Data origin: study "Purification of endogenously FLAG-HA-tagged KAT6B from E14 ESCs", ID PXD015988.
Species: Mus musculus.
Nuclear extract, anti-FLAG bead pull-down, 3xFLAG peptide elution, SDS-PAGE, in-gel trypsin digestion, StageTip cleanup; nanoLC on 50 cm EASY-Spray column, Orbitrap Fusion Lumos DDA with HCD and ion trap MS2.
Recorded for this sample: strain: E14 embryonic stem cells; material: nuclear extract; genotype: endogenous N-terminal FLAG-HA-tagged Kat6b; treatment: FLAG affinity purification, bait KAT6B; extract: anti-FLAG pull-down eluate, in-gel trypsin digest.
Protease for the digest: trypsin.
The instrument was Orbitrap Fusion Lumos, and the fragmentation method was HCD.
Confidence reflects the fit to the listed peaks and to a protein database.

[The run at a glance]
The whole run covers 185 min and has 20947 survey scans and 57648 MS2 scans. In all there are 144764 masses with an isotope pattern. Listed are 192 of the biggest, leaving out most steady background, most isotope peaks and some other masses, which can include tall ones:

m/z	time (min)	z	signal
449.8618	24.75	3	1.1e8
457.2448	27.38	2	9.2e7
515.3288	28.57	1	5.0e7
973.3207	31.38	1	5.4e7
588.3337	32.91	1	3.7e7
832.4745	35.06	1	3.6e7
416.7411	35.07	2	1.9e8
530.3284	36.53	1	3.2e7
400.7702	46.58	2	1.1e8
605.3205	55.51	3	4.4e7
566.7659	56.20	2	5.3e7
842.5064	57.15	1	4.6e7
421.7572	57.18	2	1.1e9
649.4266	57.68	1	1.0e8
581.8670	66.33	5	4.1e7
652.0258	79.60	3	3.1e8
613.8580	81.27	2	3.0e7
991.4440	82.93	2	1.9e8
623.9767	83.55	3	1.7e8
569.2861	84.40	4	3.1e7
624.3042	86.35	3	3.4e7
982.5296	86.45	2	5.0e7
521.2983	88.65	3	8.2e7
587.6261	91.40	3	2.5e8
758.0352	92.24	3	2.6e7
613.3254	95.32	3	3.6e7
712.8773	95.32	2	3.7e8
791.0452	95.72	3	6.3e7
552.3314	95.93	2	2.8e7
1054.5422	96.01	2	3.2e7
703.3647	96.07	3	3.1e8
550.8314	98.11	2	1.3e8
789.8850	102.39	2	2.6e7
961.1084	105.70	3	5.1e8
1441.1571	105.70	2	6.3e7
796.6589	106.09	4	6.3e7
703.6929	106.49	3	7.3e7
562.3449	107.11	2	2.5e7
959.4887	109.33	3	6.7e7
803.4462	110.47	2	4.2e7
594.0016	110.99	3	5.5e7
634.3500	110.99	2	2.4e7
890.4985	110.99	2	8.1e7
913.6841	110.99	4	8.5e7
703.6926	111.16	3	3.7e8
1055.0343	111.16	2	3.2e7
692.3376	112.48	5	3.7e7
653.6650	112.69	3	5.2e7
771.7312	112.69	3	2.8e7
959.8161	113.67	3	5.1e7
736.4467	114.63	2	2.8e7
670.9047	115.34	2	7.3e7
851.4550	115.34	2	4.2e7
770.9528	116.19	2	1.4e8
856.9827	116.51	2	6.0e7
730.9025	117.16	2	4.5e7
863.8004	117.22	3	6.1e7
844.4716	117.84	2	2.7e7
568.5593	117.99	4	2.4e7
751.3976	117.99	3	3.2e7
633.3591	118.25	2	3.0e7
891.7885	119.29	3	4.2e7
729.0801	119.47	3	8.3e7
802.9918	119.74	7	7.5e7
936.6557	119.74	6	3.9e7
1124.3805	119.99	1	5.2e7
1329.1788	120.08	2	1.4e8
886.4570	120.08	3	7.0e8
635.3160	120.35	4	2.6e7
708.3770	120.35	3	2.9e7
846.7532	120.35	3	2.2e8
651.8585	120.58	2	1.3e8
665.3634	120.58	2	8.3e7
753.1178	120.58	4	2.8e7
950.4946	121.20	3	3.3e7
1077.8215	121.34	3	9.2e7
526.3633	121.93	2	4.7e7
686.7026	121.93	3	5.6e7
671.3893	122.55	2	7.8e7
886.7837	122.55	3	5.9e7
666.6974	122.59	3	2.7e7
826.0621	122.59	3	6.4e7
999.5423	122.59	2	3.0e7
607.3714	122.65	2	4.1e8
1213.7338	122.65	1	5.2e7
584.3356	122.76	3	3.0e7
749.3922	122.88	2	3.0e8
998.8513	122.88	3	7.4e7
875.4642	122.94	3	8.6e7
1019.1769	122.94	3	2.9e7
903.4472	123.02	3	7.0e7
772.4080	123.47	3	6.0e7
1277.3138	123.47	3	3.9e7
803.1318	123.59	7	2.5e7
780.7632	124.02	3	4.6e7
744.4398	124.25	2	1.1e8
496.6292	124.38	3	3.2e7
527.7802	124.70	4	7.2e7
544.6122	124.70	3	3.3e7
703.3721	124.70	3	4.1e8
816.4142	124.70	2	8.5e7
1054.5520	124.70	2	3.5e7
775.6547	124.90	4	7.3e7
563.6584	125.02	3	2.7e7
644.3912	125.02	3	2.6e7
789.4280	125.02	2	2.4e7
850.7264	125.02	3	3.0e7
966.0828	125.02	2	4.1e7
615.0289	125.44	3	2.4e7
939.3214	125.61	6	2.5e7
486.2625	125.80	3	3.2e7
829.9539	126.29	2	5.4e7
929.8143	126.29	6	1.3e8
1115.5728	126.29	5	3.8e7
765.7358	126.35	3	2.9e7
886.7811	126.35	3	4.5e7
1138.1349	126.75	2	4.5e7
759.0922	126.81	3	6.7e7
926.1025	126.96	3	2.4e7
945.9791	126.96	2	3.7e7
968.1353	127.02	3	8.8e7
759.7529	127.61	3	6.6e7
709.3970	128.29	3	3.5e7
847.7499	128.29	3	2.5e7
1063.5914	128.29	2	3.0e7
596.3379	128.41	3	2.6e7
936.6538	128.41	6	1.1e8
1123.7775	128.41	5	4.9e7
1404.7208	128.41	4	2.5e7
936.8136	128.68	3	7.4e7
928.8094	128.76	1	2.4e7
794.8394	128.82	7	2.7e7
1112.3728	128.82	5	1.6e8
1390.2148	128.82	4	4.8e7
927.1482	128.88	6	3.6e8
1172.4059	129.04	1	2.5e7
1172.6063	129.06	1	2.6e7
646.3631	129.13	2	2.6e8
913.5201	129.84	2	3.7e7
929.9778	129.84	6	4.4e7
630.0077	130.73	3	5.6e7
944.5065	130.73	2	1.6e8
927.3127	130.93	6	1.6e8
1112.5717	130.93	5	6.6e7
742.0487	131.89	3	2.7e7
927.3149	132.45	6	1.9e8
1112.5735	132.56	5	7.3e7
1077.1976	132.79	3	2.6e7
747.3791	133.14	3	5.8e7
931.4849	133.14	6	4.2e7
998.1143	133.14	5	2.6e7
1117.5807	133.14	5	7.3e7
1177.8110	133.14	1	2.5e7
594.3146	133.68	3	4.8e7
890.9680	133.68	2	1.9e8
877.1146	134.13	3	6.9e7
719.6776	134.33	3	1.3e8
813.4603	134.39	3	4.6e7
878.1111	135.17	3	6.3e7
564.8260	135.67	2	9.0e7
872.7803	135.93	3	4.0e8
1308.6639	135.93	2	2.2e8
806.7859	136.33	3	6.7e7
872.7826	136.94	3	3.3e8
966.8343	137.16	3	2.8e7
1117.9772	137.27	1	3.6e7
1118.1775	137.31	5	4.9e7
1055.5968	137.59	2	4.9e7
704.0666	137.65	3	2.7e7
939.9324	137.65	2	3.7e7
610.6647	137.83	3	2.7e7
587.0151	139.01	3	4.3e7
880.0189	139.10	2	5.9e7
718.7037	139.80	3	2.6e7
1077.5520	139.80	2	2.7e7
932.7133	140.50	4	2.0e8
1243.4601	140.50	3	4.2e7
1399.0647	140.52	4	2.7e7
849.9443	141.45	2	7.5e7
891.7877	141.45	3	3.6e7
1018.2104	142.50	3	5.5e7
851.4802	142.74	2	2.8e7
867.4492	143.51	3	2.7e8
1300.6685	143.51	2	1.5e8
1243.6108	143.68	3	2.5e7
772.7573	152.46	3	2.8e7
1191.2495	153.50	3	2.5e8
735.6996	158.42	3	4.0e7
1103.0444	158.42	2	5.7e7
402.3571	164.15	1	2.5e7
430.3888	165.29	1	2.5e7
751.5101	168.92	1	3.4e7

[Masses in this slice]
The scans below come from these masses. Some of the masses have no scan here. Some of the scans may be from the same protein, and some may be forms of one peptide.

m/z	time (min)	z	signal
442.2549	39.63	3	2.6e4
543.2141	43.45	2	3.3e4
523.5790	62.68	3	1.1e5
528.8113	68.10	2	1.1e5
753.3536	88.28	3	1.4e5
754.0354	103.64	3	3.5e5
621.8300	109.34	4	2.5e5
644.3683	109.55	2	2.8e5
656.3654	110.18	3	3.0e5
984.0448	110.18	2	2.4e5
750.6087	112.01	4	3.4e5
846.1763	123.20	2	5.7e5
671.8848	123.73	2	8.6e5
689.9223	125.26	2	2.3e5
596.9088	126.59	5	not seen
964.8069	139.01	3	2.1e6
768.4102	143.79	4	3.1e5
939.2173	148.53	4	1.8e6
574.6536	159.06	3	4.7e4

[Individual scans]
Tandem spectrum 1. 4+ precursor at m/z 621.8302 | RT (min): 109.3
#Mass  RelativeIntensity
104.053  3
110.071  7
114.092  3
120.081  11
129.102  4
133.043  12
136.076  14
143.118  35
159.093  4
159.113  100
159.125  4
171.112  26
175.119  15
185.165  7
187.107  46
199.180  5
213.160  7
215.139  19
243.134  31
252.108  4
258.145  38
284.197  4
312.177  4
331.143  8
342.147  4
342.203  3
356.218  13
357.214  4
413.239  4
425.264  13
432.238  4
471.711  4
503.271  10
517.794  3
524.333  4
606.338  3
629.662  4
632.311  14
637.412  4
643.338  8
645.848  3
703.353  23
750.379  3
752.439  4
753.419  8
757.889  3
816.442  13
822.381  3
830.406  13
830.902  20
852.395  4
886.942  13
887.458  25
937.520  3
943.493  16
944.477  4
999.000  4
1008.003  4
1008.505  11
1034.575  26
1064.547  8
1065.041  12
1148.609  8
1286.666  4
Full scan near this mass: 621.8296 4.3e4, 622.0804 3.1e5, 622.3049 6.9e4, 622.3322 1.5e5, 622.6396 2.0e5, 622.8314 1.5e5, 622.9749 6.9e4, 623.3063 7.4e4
Explained peaks:
175.119	y1
312.177	y2
425.264	y3
524.333	y4
637.412	y5
752.439	y6
937.520	y8
1034.575	y9
517.794	y9++
1148.609	y10
643.338	y11++
750.379	y13++
830.406	y14++
886.942	y15++
943.493	y16++
1008.003	y17++
1064.547	y18++
187.107	b2
258.145	b3
357.214	b4
432.238	y7-NH3++
999.000	y17-H2O++
159.113	a2
185.165	VL-CO internal
213.160	VL internal
215.139	LE-CO internal
243.134	LE internal
252.108	HN internal
284.197	AVL internal
342.203	VLE internal
356.218	LEL internal
413.239	AVLE internal
110.071	imm(H)
133.043	imm(C(cam))
830.902	y14++ 13C
1065.041	y18++ 13C
Possible peptides:
#1 SVAVLELIC[Carbamidomethyl]DVHNPGQDLVIHR (0.99)
From: General transcription factor 3C polypeptide 4 (Gtf3c4, Q8BMQ2)
Probable co-eluting peptide: AVC[Carbamidomethyl]MLSNTTAIAEAWAR (3+, m/z 622.31): b2 171.112, b3 331.143, y4 503.271, y5 632.311, y6 703.353

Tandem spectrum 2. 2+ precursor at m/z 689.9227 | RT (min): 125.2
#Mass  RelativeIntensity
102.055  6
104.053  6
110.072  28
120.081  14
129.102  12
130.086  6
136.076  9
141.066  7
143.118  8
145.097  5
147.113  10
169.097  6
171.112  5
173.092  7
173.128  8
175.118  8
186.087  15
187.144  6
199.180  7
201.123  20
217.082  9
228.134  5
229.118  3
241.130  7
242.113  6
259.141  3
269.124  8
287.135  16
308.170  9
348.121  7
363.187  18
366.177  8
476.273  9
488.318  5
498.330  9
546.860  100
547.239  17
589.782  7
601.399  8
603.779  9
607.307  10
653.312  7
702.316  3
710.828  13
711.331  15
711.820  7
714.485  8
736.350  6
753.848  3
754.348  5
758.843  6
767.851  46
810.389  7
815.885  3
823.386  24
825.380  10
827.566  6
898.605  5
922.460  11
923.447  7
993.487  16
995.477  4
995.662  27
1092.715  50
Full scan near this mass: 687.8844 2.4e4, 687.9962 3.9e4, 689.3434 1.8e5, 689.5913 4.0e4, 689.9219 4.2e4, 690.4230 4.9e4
Explained peaks:
175.118	y1
488.318	y4
601.399	y5
714.485	y6
827.566	y7
898.605	y8
995.662	y9
498.330	y9++
1092.715	y10
546.860	y10++
186.087	b3
287.135	b4
269.124	b4-H2O
366.177	b5-H2O
259.141	a4
Possible peptides:
#1 GGATPPALLLLLSR (0.99)
From: Vacuolar protein sorting-associated protein 51 homolog (Vps51, Q3UVL4)

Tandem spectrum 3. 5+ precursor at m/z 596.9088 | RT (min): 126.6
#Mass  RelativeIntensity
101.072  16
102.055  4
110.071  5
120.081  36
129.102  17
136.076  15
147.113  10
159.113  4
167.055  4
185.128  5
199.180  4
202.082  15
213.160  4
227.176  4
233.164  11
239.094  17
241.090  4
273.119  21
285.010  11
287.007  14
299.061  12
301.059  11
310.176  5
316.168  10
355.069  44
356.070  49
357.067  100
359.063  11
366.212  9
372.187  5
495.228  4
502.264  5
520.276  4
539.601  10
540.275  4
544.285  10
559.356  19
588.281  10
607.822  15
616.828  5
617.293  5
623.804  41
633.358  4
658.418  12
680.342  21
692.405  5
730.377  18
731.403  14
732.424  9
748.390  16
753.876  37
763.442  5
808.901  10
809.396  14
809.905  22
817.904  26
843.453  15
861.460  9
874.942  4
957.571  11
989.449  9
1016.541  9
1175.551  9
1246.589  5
Explained peaks:
147.113	y1
310.176	y2
544.285	y4
989.449	y7
495.228	y7++
1175.551	y9
588.281	y9++
1246.589	y10
623.804	y10++
680.342	y11++
753.876	y12++
817.904	y13++
520.276	b4
748.390	b6
861.460	b7
129.102	y1-H2O
808.901	y13-H2O++
809.396	y13-NH3++
502.264	b4-H2O
617.293	b5-H2O
730.377	b6-H2O
843.453	b7-H2O
102.055	a1
101.072	imm(Q)
110.071	imm(H)
120.081	imm(F)
136.076	imm(Y)
809.905	y13-NH3++ 13C
Possible peptides:
#1 EVKYDLLVSN[Deamidated]AIQFLASVC[Carbamidomethyl]ERPHYK (0.45)
#2 EVKYDLLVSNAIQFLASVC[Carbamidomethyl]ERPHYK picked at isotope +1 (0.25)
#3 EVKYDLLVSNAIQ[Deamidated]FLASVC[Carbamidomethyl]ERPHYK (0.20)
From: Exportin-2 (Cse1l, Q9ERK4)

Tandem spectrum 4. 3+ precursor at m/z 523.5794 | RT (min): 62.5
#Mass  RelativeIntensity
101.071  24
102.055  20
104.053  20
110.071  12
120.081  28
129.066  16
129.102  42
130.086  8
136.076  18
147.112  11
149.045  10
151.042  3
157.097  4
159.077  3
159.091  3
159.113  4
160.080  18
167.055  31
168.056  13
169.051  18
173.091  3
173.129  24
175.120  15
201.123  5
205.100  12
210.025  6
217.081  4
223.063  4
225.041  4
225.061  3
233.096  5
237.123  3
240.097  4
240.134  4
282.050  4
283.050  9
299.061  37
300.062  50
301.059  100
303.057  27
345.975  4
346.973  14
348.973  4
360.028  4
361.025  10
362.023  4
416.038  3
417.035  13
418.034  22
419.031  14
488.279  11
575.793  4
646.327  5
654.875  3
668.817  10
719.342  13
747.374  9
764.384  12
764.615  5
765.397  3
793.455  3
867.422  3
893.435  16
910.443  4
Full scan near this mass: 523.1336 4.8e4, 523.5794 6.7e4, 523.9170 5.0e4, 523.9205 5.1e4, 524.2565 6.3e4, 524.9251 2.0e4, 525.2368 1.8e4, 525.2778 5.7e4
Explained peaks:
175.120	y1
488.279	y4
764.384	y6
893.435	y7
575.793	y9++
668.817	y11++
719.342	y12++
233.096	b2
747.374	y6-NH3
205.100	a2
102.055	imm(E)
104.053	imm(M)
120.081	imm(F)
Possible peptides:
#1 MTGEEKEFEAIER (0.99)
From: Cleavage and polyadenylation specificity factor subunit 1 (Cpsf1, Q9EPU4)

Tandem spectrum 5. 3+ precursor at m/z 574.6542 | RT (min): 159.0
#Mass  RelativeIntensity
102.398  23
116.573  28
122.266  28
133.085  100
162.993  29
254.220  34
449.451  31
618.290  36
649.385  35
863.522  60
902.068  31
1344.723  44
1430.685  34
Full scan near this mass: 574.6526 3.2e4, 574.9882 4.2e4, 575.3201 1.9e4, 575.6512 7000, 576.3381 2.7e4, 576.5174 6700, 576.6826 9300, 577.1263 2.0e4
Explained peaks:
649.385	y5
863.522	y7
618.290	b7
Possible peptides:
#1 M[Oxidation]ASAVAAIQTLLEFLK (0.60)
From: Translation initiation factor eIF2B subunit alpha (Eif2b1, Q99LC8), if the peptide is right

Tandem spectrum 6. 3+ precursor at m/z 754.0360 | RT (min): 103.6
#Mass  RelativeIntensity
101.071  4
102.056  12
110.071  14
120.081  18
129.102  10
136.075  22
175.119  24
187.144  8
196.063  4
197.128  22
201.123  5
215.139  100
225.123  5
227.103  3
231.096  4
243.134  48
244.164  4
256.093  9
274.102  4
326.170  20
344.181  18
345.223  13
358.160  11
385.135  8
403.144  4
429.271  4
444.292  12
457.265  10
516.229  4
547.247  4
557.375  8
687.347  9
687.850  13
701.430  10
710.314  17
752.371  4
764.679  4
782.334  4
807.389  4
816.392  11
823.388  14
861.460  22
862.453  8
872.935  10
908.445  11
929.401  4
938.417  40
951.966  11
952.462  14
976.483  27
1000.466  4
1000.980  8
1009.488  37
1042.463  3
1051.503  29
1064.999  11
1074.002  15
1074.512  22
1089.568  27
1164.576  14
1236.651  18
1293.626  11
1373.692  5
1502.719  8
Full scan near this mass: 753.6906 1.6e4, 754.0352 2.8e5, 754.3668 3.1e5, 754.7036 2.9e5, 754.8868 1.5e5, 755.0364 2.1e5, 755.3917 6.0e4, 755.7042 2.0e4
Explained peaks:
175.119	y1
345.223	y3
444.292	y4
557.375	y5
701.430	y7
861.460	y8
976.483	y9
1089.568	y10
1236.651	y11
1373.692	y12
687.347	y12++
1502.719	y13
816.392	y14++
872.935	y15++
908.445	y16++
951.966	y17++
1009.488	y18++
1074.002	y19++
243.134	b2
358.160	b3
516.229	b5
807.389	y14-H2O++
1000.466	y18-H2O++
1000.980	y18-NH3++
1064.999	y19-H2O++
225.123	b2-H2O
215.139	a2
201.123	SI internal
256.093	DSA-H2O internal
274.102	DSA internal
403.144	EDSA internal
102.056	imm(E)
110.071	imm(H)
120.081	imm(F)
687.850	y12++ 13C
952.462	y17++ 13C
1074.512	y19++ 13C
Possible peptides:
#1 IEDSALEEHFLDC[Carbamidomethyl]GSIVAVR (0.99)
From: RNA-binding protein 34 (Rbm34, Q8C5L7)

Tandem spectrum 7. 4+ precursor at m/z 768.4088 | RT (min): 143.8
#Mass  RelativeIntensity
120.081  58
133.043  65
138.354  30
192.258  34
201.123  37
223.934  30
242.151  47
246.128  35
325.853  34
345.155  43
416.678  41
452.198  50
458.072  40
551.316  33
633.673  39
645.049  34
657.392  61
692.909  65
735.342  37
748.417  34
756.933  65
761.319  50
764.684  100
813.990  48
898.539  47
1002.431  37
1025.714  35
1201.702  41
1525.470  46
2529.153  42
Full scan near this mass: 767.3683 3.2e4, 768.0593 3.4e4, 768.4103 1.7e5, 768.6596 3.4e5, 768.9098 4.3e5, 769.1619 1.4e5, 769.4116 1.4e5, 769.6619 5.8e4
Explained peaks:
657.392	y12++
692.909	y13++
756.933	y14++
898.539	y17++
761.319	b6
748.417	y14-NH3++
242.151	AAV internal
345.155	C[Carbamidomethyl]LA internal
133.043	imm(C(cam))
Possible peptides:
#1 M[Oxidation]NEEQIAAVC[Carbamidomethyl]LAVLQALAVLHAQGVIHR (0.60)
From: Serine/threonine-protein kinase PAK 4 (Pak4, Q8BTW9), if the peptide is right

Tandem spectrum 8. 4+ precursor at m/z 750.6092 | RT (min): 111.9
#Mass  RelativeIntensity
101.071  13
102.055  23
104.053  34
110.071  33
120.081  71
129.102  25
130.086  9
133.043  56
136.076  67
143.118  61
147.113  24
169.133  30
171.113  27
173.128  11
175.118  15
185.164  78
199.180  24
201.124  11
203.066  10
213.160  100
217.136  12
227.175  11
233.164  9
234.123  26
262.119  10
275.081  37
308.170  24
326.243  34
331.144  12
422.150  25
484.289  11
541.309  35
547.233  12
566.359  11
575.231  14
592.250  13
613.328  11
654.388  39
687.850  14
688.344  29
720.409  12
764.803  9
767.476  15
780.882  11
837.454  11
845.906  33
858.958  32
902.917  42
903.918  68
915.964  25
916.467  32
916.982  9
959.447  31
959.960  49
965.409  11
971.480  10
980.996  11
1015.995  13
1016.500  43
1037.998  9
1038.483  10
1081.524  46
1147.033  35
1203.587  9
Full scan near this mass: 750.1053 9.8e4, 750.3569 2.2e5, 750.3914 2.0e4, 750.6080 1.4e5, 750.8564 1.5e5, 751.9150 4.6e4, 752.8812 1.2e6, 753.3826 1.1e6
Explained peaks:
147.113	y1
484.289	y4
541.309	y5
654.388	y6
767.476	y7
915.964	y16++
1037.998	y18++
1081.524	y19++
1147.033	y20++
1203.587	y21++
171.113	b2
331.144	b3
592.250	b5
129.102	y1-H2O
130.086	y1-NH3
971.480	y17-H2O++
575.231	b5-NH3
143.118	a2
308.170	IGH internal
326.243	VLI internal
422.150	C[Carbamidomethyl]NF internal
101.071	imm(Q)
102.055	imm(E)
104.053	imm(M)
110.071	imm(H)
120.081	imm(F)
133.043	imm(C(cam))
136.076	imm(Y)
916.467	y16++ 13C
Possible peptides:
#1 GLC[Carbamidomethyl]NFLMSDEDYDDRTAQVLIGHISK picked at isotope +2 (0.90)
From: General transcription factor 3C polypeptide 4 (Gtf3c4, Q8BMQ2)

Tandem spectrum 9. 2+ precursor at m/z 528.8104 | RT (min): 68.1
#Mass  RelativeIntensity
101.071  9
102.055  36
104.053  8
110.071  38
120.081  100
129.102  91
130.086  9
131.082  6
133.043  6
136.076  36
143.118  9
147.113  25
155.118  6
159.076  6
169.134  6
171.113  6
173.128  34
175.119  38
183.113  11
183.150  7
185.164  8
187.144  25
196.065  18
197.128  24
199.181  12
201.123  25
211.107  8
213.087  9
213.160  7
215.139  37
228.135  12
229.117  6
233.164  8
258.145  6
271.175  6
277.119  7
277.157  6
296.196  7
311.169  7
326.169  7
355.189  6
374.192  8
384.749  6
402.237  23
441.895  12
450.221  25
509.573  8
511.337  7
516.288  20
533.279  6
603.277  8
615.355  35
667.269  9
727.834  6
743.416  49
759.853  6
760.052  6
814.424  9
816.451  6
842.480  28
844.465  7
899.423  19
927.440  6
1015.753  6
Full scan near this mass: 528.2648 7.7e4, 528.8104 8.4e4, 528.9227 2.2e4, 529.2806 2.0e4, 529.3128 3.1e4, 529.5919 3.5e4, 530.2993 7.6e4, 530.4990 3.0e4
Explained peaks:
175.119	y1
516.288	y4
615.355	y5
743.416	y6
842.480	y7
215.139	b2
197.128	b2-H2O
296.196	b3-H2O
187.144	a2
101.071	imm(Q)
Possible peptides:
#1 LTVQVNLNR (0.99)
From: General transcription factor 3C polypeptide 4 (Gtf3c4, Q8BMQ2)

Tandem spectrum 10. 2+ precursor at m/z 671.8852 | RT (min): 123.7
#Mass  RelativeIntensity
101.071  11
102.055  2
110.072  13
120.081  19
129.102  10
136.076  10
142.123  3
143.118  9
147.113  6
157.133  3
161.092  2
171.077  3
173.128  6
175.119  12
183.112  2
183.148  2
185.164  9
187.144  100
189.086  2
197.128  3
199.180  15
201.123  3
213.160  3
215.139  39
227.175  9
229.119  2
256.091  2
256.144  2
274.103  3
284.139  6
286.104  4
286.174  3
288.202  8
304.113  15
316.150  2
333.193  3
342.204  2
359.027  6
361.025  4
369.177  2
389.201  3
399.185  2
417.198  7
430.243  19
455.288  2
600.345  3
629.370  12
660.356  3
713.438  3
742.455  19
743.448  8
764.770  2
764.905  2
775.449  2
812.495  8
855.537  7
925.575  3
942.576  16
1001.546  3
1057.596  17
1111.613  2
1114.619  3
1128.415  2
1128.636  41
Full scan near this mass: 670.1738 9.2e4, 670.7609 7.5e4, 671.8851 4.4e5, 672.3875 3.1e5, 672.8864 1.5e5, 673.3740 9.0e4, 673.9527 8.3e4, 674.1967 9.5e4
Explained peaks:
175.119	y1
288.202	y2
629.370	y5
742.455	y6
855.537	y7
942.576	y8
1057.596	y9
1128.636	y10
215.139	b2
286.174	b3
1111.613	y10-NH3
197.128	b2-H2O
187.144	a2
173.128	SL-CO internal
183.112	SL-H2O internal
199.180	LI-CO internal
201.123	SL internal
227.175	LI internal
256.091	ADS-H2O internal
274.103	ADS internal
316.150	DSL internal
Possible peptides:
#1 TIADSLINNLLR (0.99)
From: Kinesin-like protein KIF14 (Kif14, L0N7N1)

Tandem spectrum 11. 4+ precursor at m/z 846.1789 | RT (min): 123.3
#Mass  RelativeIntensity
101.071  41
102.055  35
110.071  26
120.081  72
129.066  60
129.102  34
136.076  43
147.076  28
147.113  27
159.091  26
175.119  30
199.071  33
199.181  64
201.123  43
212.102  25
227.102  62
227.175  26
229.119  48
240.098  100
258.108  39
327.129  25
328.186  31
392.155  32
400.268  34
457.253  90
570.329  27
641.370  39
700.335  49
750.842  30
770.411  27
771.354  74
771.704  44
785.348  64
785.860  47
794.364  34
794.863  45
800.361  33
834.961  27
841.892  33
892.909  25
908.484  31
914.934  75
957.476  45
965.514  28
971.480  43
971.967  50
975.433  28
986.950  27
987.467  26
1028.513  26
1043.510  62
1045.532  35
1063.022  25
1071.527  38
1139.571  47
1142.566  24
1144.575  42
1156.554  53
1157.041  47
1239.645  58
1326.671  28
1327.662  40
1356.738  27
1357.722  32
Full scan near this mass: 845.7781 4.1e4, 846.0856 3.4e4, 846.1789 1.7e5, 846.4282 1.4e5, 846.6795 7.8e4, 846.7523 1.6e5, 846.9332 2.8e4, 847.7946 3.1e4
Explained peaks:
175.119	y1
457.253	y4
570.329	y5
641.370	y6
770.411	y7
1043.510	y9
1239.645	y11
1326.671	y12
800.361	b6
750.842	b12++
794.364	b13++
914.934	b15++
971.480	b16++
1071.527	b18++
785.348	b13-H2O++
785.860	b13-NH3++
841.892	b14-H2O++
1063.022	b18-NH3++
101.071	imm(Q)
102.055	imm(E)
110.071	imm(H)
120.081	imm(F)
136.076	imm(Y)
159.091	imm(W)
794.863	b13++ 13C
Possible peptides:
#1 DDRYIHPQQEAFSIQLISPVSWEAIPNAR picked at isotope +1 (0.90)
From: Cleavage and polyadenylation specificity factor subunit 1 (Cpsf1, Q9EPU4)

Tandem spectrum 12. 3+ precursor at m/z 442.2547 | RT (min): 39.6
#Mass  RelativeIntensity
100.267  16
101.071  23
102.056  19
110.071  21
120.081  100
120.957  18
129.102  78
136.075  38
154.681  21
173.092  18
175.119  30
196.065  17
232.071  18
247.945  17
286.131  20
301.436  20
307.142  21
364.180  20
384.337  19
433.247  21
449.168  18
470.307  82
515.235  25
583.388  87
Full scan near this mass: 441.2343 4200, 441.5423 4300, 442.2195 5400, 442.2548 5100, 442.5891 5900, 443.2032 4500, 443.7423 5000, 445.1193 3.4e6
Explained peaks:
307.142	y2
515.235	y4
470.307	b4
583.388	b5
129.102	y1-H2O
120.081	b2-NH3++
101.071	imm(Q)
110.071	imm(H)
Possible peptides:
#1 RVLTIVQAHC[Carbamidomethyl]K (0.90)
From: General transcription and DNA repair factor IIH helicase/translocase subunit XPB (Ercc3, P49135)

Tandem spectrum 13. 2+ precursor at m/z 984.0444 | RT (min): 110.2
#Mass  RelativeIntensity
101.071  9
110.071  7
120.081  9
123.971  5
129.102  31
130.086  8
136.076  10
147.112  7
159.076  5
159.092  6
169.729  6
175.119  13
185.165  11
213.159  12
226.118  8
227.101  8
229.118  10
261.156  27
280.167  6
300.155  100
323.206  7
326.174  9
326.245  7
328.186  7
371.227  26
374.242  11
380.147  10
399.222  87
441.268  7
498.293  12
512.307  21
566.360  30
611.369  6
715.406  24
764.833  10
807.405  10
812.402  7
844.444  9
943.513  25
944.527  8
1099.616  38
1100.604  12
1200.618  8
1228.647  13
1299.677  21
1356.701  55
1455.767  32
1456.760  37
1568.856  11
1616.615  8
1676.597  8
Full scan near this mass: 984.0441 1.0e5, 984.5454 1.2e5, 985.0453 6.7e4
Explained peaks:
147.112	y1
261.156	y2
374.242	y3
715.406	y7
844.444	y8
943.513	y9
1099.616	y11
1228.647	y12
1299.677	y13
1356.701	y14
1455.767	y15
1568.856	y16
300.155	b3
399.222	b4
512.307	b5
611.369	b6
129.102	y1-H2O
130.086	y1-NH3
159.076	a2
371.227	a4
185.165	LV-CO internal
213.159	LV internal
229.118	DL internal
326.245	LVI internal
328.186	DLV internal
441.268	DLVI internal
1456.760	y15 13C
Possible peptides:
#1 ADLVIVGAEGVVENGGIINK (0.99)
From: Translation initiation factor eIF2B subunit alpha (Eif2b1, Q99LC8)

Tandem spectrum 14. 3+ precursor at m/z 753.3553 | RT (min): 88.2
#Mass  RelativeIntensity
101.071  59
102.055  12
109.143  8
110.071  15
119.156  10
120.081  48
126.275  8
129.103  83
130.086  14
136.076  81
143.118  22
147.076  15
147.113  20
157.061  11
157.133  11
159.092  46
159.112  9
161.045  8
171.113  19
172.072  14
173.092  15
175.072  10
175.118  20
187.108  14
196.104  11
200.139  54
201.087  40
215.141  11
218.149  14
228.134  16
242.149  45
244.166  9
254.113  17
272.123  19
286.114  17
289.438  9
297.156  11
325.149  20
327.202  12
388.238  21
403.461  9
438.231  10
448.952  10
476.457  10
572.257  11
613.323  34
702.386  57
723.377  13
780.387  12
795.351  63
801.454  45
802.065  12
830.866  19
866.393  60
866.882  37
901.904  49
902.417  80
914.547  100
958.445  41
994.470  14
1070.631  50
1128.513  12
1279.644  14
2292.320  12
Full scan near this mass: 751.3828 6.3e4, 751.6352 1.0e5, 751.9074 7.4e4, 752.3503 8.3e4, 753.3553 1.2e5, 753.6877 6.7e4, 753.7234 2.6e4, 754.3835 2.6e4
Explained peaks:
175.118	y1
388.238	y3
795.351	y14++
830.866	y15++
866.393	y16++
901.904	y17++
958.445	y18++
201.087	b2
272.123	b3
254.113	b3-H2O
325.149	b4-H2O
438.231	b5-H2O
102.055	a1
173.092	a2
228.134	AGV internal
327.202	AAAL internal
Possible peptides:
#1 EAAALAAAGVALEDEEEDDGRR (0.90)
From: Protein DENND6A (Dennd6a, Q8BH65)
Probable co-eluting peptide: NGNFGVLVATNVAAR (2+, m/z 751.91): b2 172.072, b3 286.114, y7 702.386, y8 801.454, y11 1070.631

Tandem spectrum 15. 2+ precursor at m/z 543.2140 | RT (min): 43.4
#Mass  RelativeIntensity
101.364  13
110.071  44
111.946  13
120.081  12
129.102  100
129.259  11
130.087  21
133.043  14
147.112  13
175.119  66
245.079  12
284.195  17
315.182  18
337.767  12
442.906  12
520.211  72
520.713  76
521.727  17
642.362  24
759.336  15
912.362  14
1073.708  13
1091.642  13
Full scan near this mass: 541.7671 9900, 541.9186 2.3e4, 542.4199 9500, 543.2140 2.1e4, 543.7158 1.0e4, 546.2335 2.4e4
Explained peaks:
175.119	y1
520.211	b4
Possible peptides:
#1 KM[Oxidation]EDEM[Oxidation]DR (0.90)
From: Vacuolar protein sorting-associated protein 51 homolog (Vps51, Q3UVL4)

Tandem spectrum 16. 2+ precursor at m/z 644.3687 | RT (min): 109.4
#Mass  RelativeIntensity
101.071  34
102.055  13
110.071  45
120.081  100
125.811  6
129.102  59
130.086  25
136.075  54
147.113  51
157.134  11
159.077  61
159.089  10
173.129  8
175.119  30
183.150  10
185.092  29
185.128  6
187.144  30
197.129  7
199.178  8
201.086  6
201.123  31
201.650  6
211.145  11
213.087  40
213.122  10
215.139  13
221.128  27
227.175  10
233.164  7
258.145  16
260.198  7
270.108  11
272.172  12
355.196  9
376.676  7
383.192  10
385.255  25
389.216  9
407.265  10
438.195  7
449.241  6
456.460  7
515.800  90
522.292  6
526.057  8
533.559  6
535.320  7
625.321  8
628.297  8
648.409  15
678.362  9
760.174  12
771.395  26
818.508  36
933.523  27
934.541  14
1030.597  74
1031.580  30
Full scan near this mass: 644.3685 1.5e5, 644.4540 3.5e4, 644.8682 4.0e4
Explained peaks:
147.113	y1
260.198	y2
407.265	y3
535.320	y4
648.409	y5
818.508	y7
1030.597	y9
515.800	y9++
159.077	b2
258.145	b3
355.196	b4
129.102	y1-H2O
130.086	y1-NH3
185.092	PD-CO internal
197.129	VP internal
213.087	PD internal
227.175	II internal
270.108	PDG internal
383.192	PDGI internal
389.216	IQF internal
101.071	imm(Q)
120.081	imm(F)
Possible peptides:
#1 TGVPDGIIQFIK (0.99)
From: General transcription and DNA repair factor IIH helicase/translocase subunit XPB (Ercc3, P49135)

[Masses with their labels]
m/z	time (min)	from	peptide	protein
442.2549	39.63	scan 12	RVLTIVQAHC[Carbamidomethyl]K	Ercc3
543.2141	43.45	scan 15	KM[Oxidation]EDEM[Oxidation]DR	Vps51
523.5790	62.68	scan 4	MTGEEKEFEAIER	Cpsf1
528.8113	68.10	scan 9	LTVQVNLNR	Gtf3c4
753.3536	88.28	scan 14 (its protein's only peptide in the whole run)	EAAALAAAGVALEDEEEDDGRR	Dennd6a (rests on one peptide)
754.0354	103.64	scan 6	IEDSALEEHFLDC[Carbamidomethyl]GSIVAVR	Rbm34
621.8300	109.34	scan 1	SVAVLELIC[Carbamidomethyl]DVHNPGQDLVIHR	Gtf3c4
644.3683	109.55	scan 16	TGVPDGIIQFIK	Ercc3
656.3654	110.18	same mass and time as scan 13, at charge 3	ADLVIVGAEGVVENGGIINK	Eif2b1
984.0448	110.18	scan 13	ADLVIVGAEGVVENGGIINK	Eif2b1
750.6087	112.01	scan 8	GLC[Carbamidomethyl]NFLMSDEDYDDRTAQVLIGHISK picked at isotope +2	Gtf3c4
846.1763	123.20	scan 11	DDRYIHPQQEAFSIQLISPVSWEAIPNAR picked at isotope +1	Cpsf1
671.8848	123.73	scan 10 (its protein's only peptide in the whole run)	TIADSLINNLLR	Kif14 (rests on one peptide)
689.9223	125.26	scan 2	GGATPPALLLLLSR	Vps51
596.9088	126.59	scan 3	EVKYDLLVSN[Deamidated]AIQFLASVC[Carbamidomethyl]ERPHYK (uncertain)	Cse1l
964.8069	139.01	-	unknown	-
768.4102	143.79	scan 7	M[Oxidation]NEEQIAAVC[Carbamidomethyl]LAVLQALAVLHAQGVIHR (uncertain)	Pak4, if the peptide is right
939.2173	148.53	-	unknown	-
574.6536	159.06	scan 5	M[Oxidation]ASAVAAIQTLLEFLK (uncertain)	Eif2b1, if the peptide is right

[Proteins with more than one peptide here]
- Scans 1, 8 and 9: 3 peptides of General transcription factor 3C polypeptide 4 (Gtf3c4, Q8BMQ2). These scans cover residues 81-102, 187-195 and 706-731 of its 817 residues.
- Scans 2 and 15: 2 peptides of Vacuolar protein sorting-associated protein 51 homolog (Vps51, Q3UVL4). These scans cover residues 131-138 and 516-529 of its 782 residues.
- Scans 4 and 11: 2 peptides of Cleavage and polyadenylation specificity factor subunit 1 (Cpsf1, Q9EPU4). These scans cover residues 1048-1089 of its 1441 residues.
- Scans 12 and 16: 2 peptides of General transcription and DNA repair factor IIH helicase/translocase subunit XPB (Ercc3, P49135). These scans cover residues 146-157 and 454-464 of its 783 residues.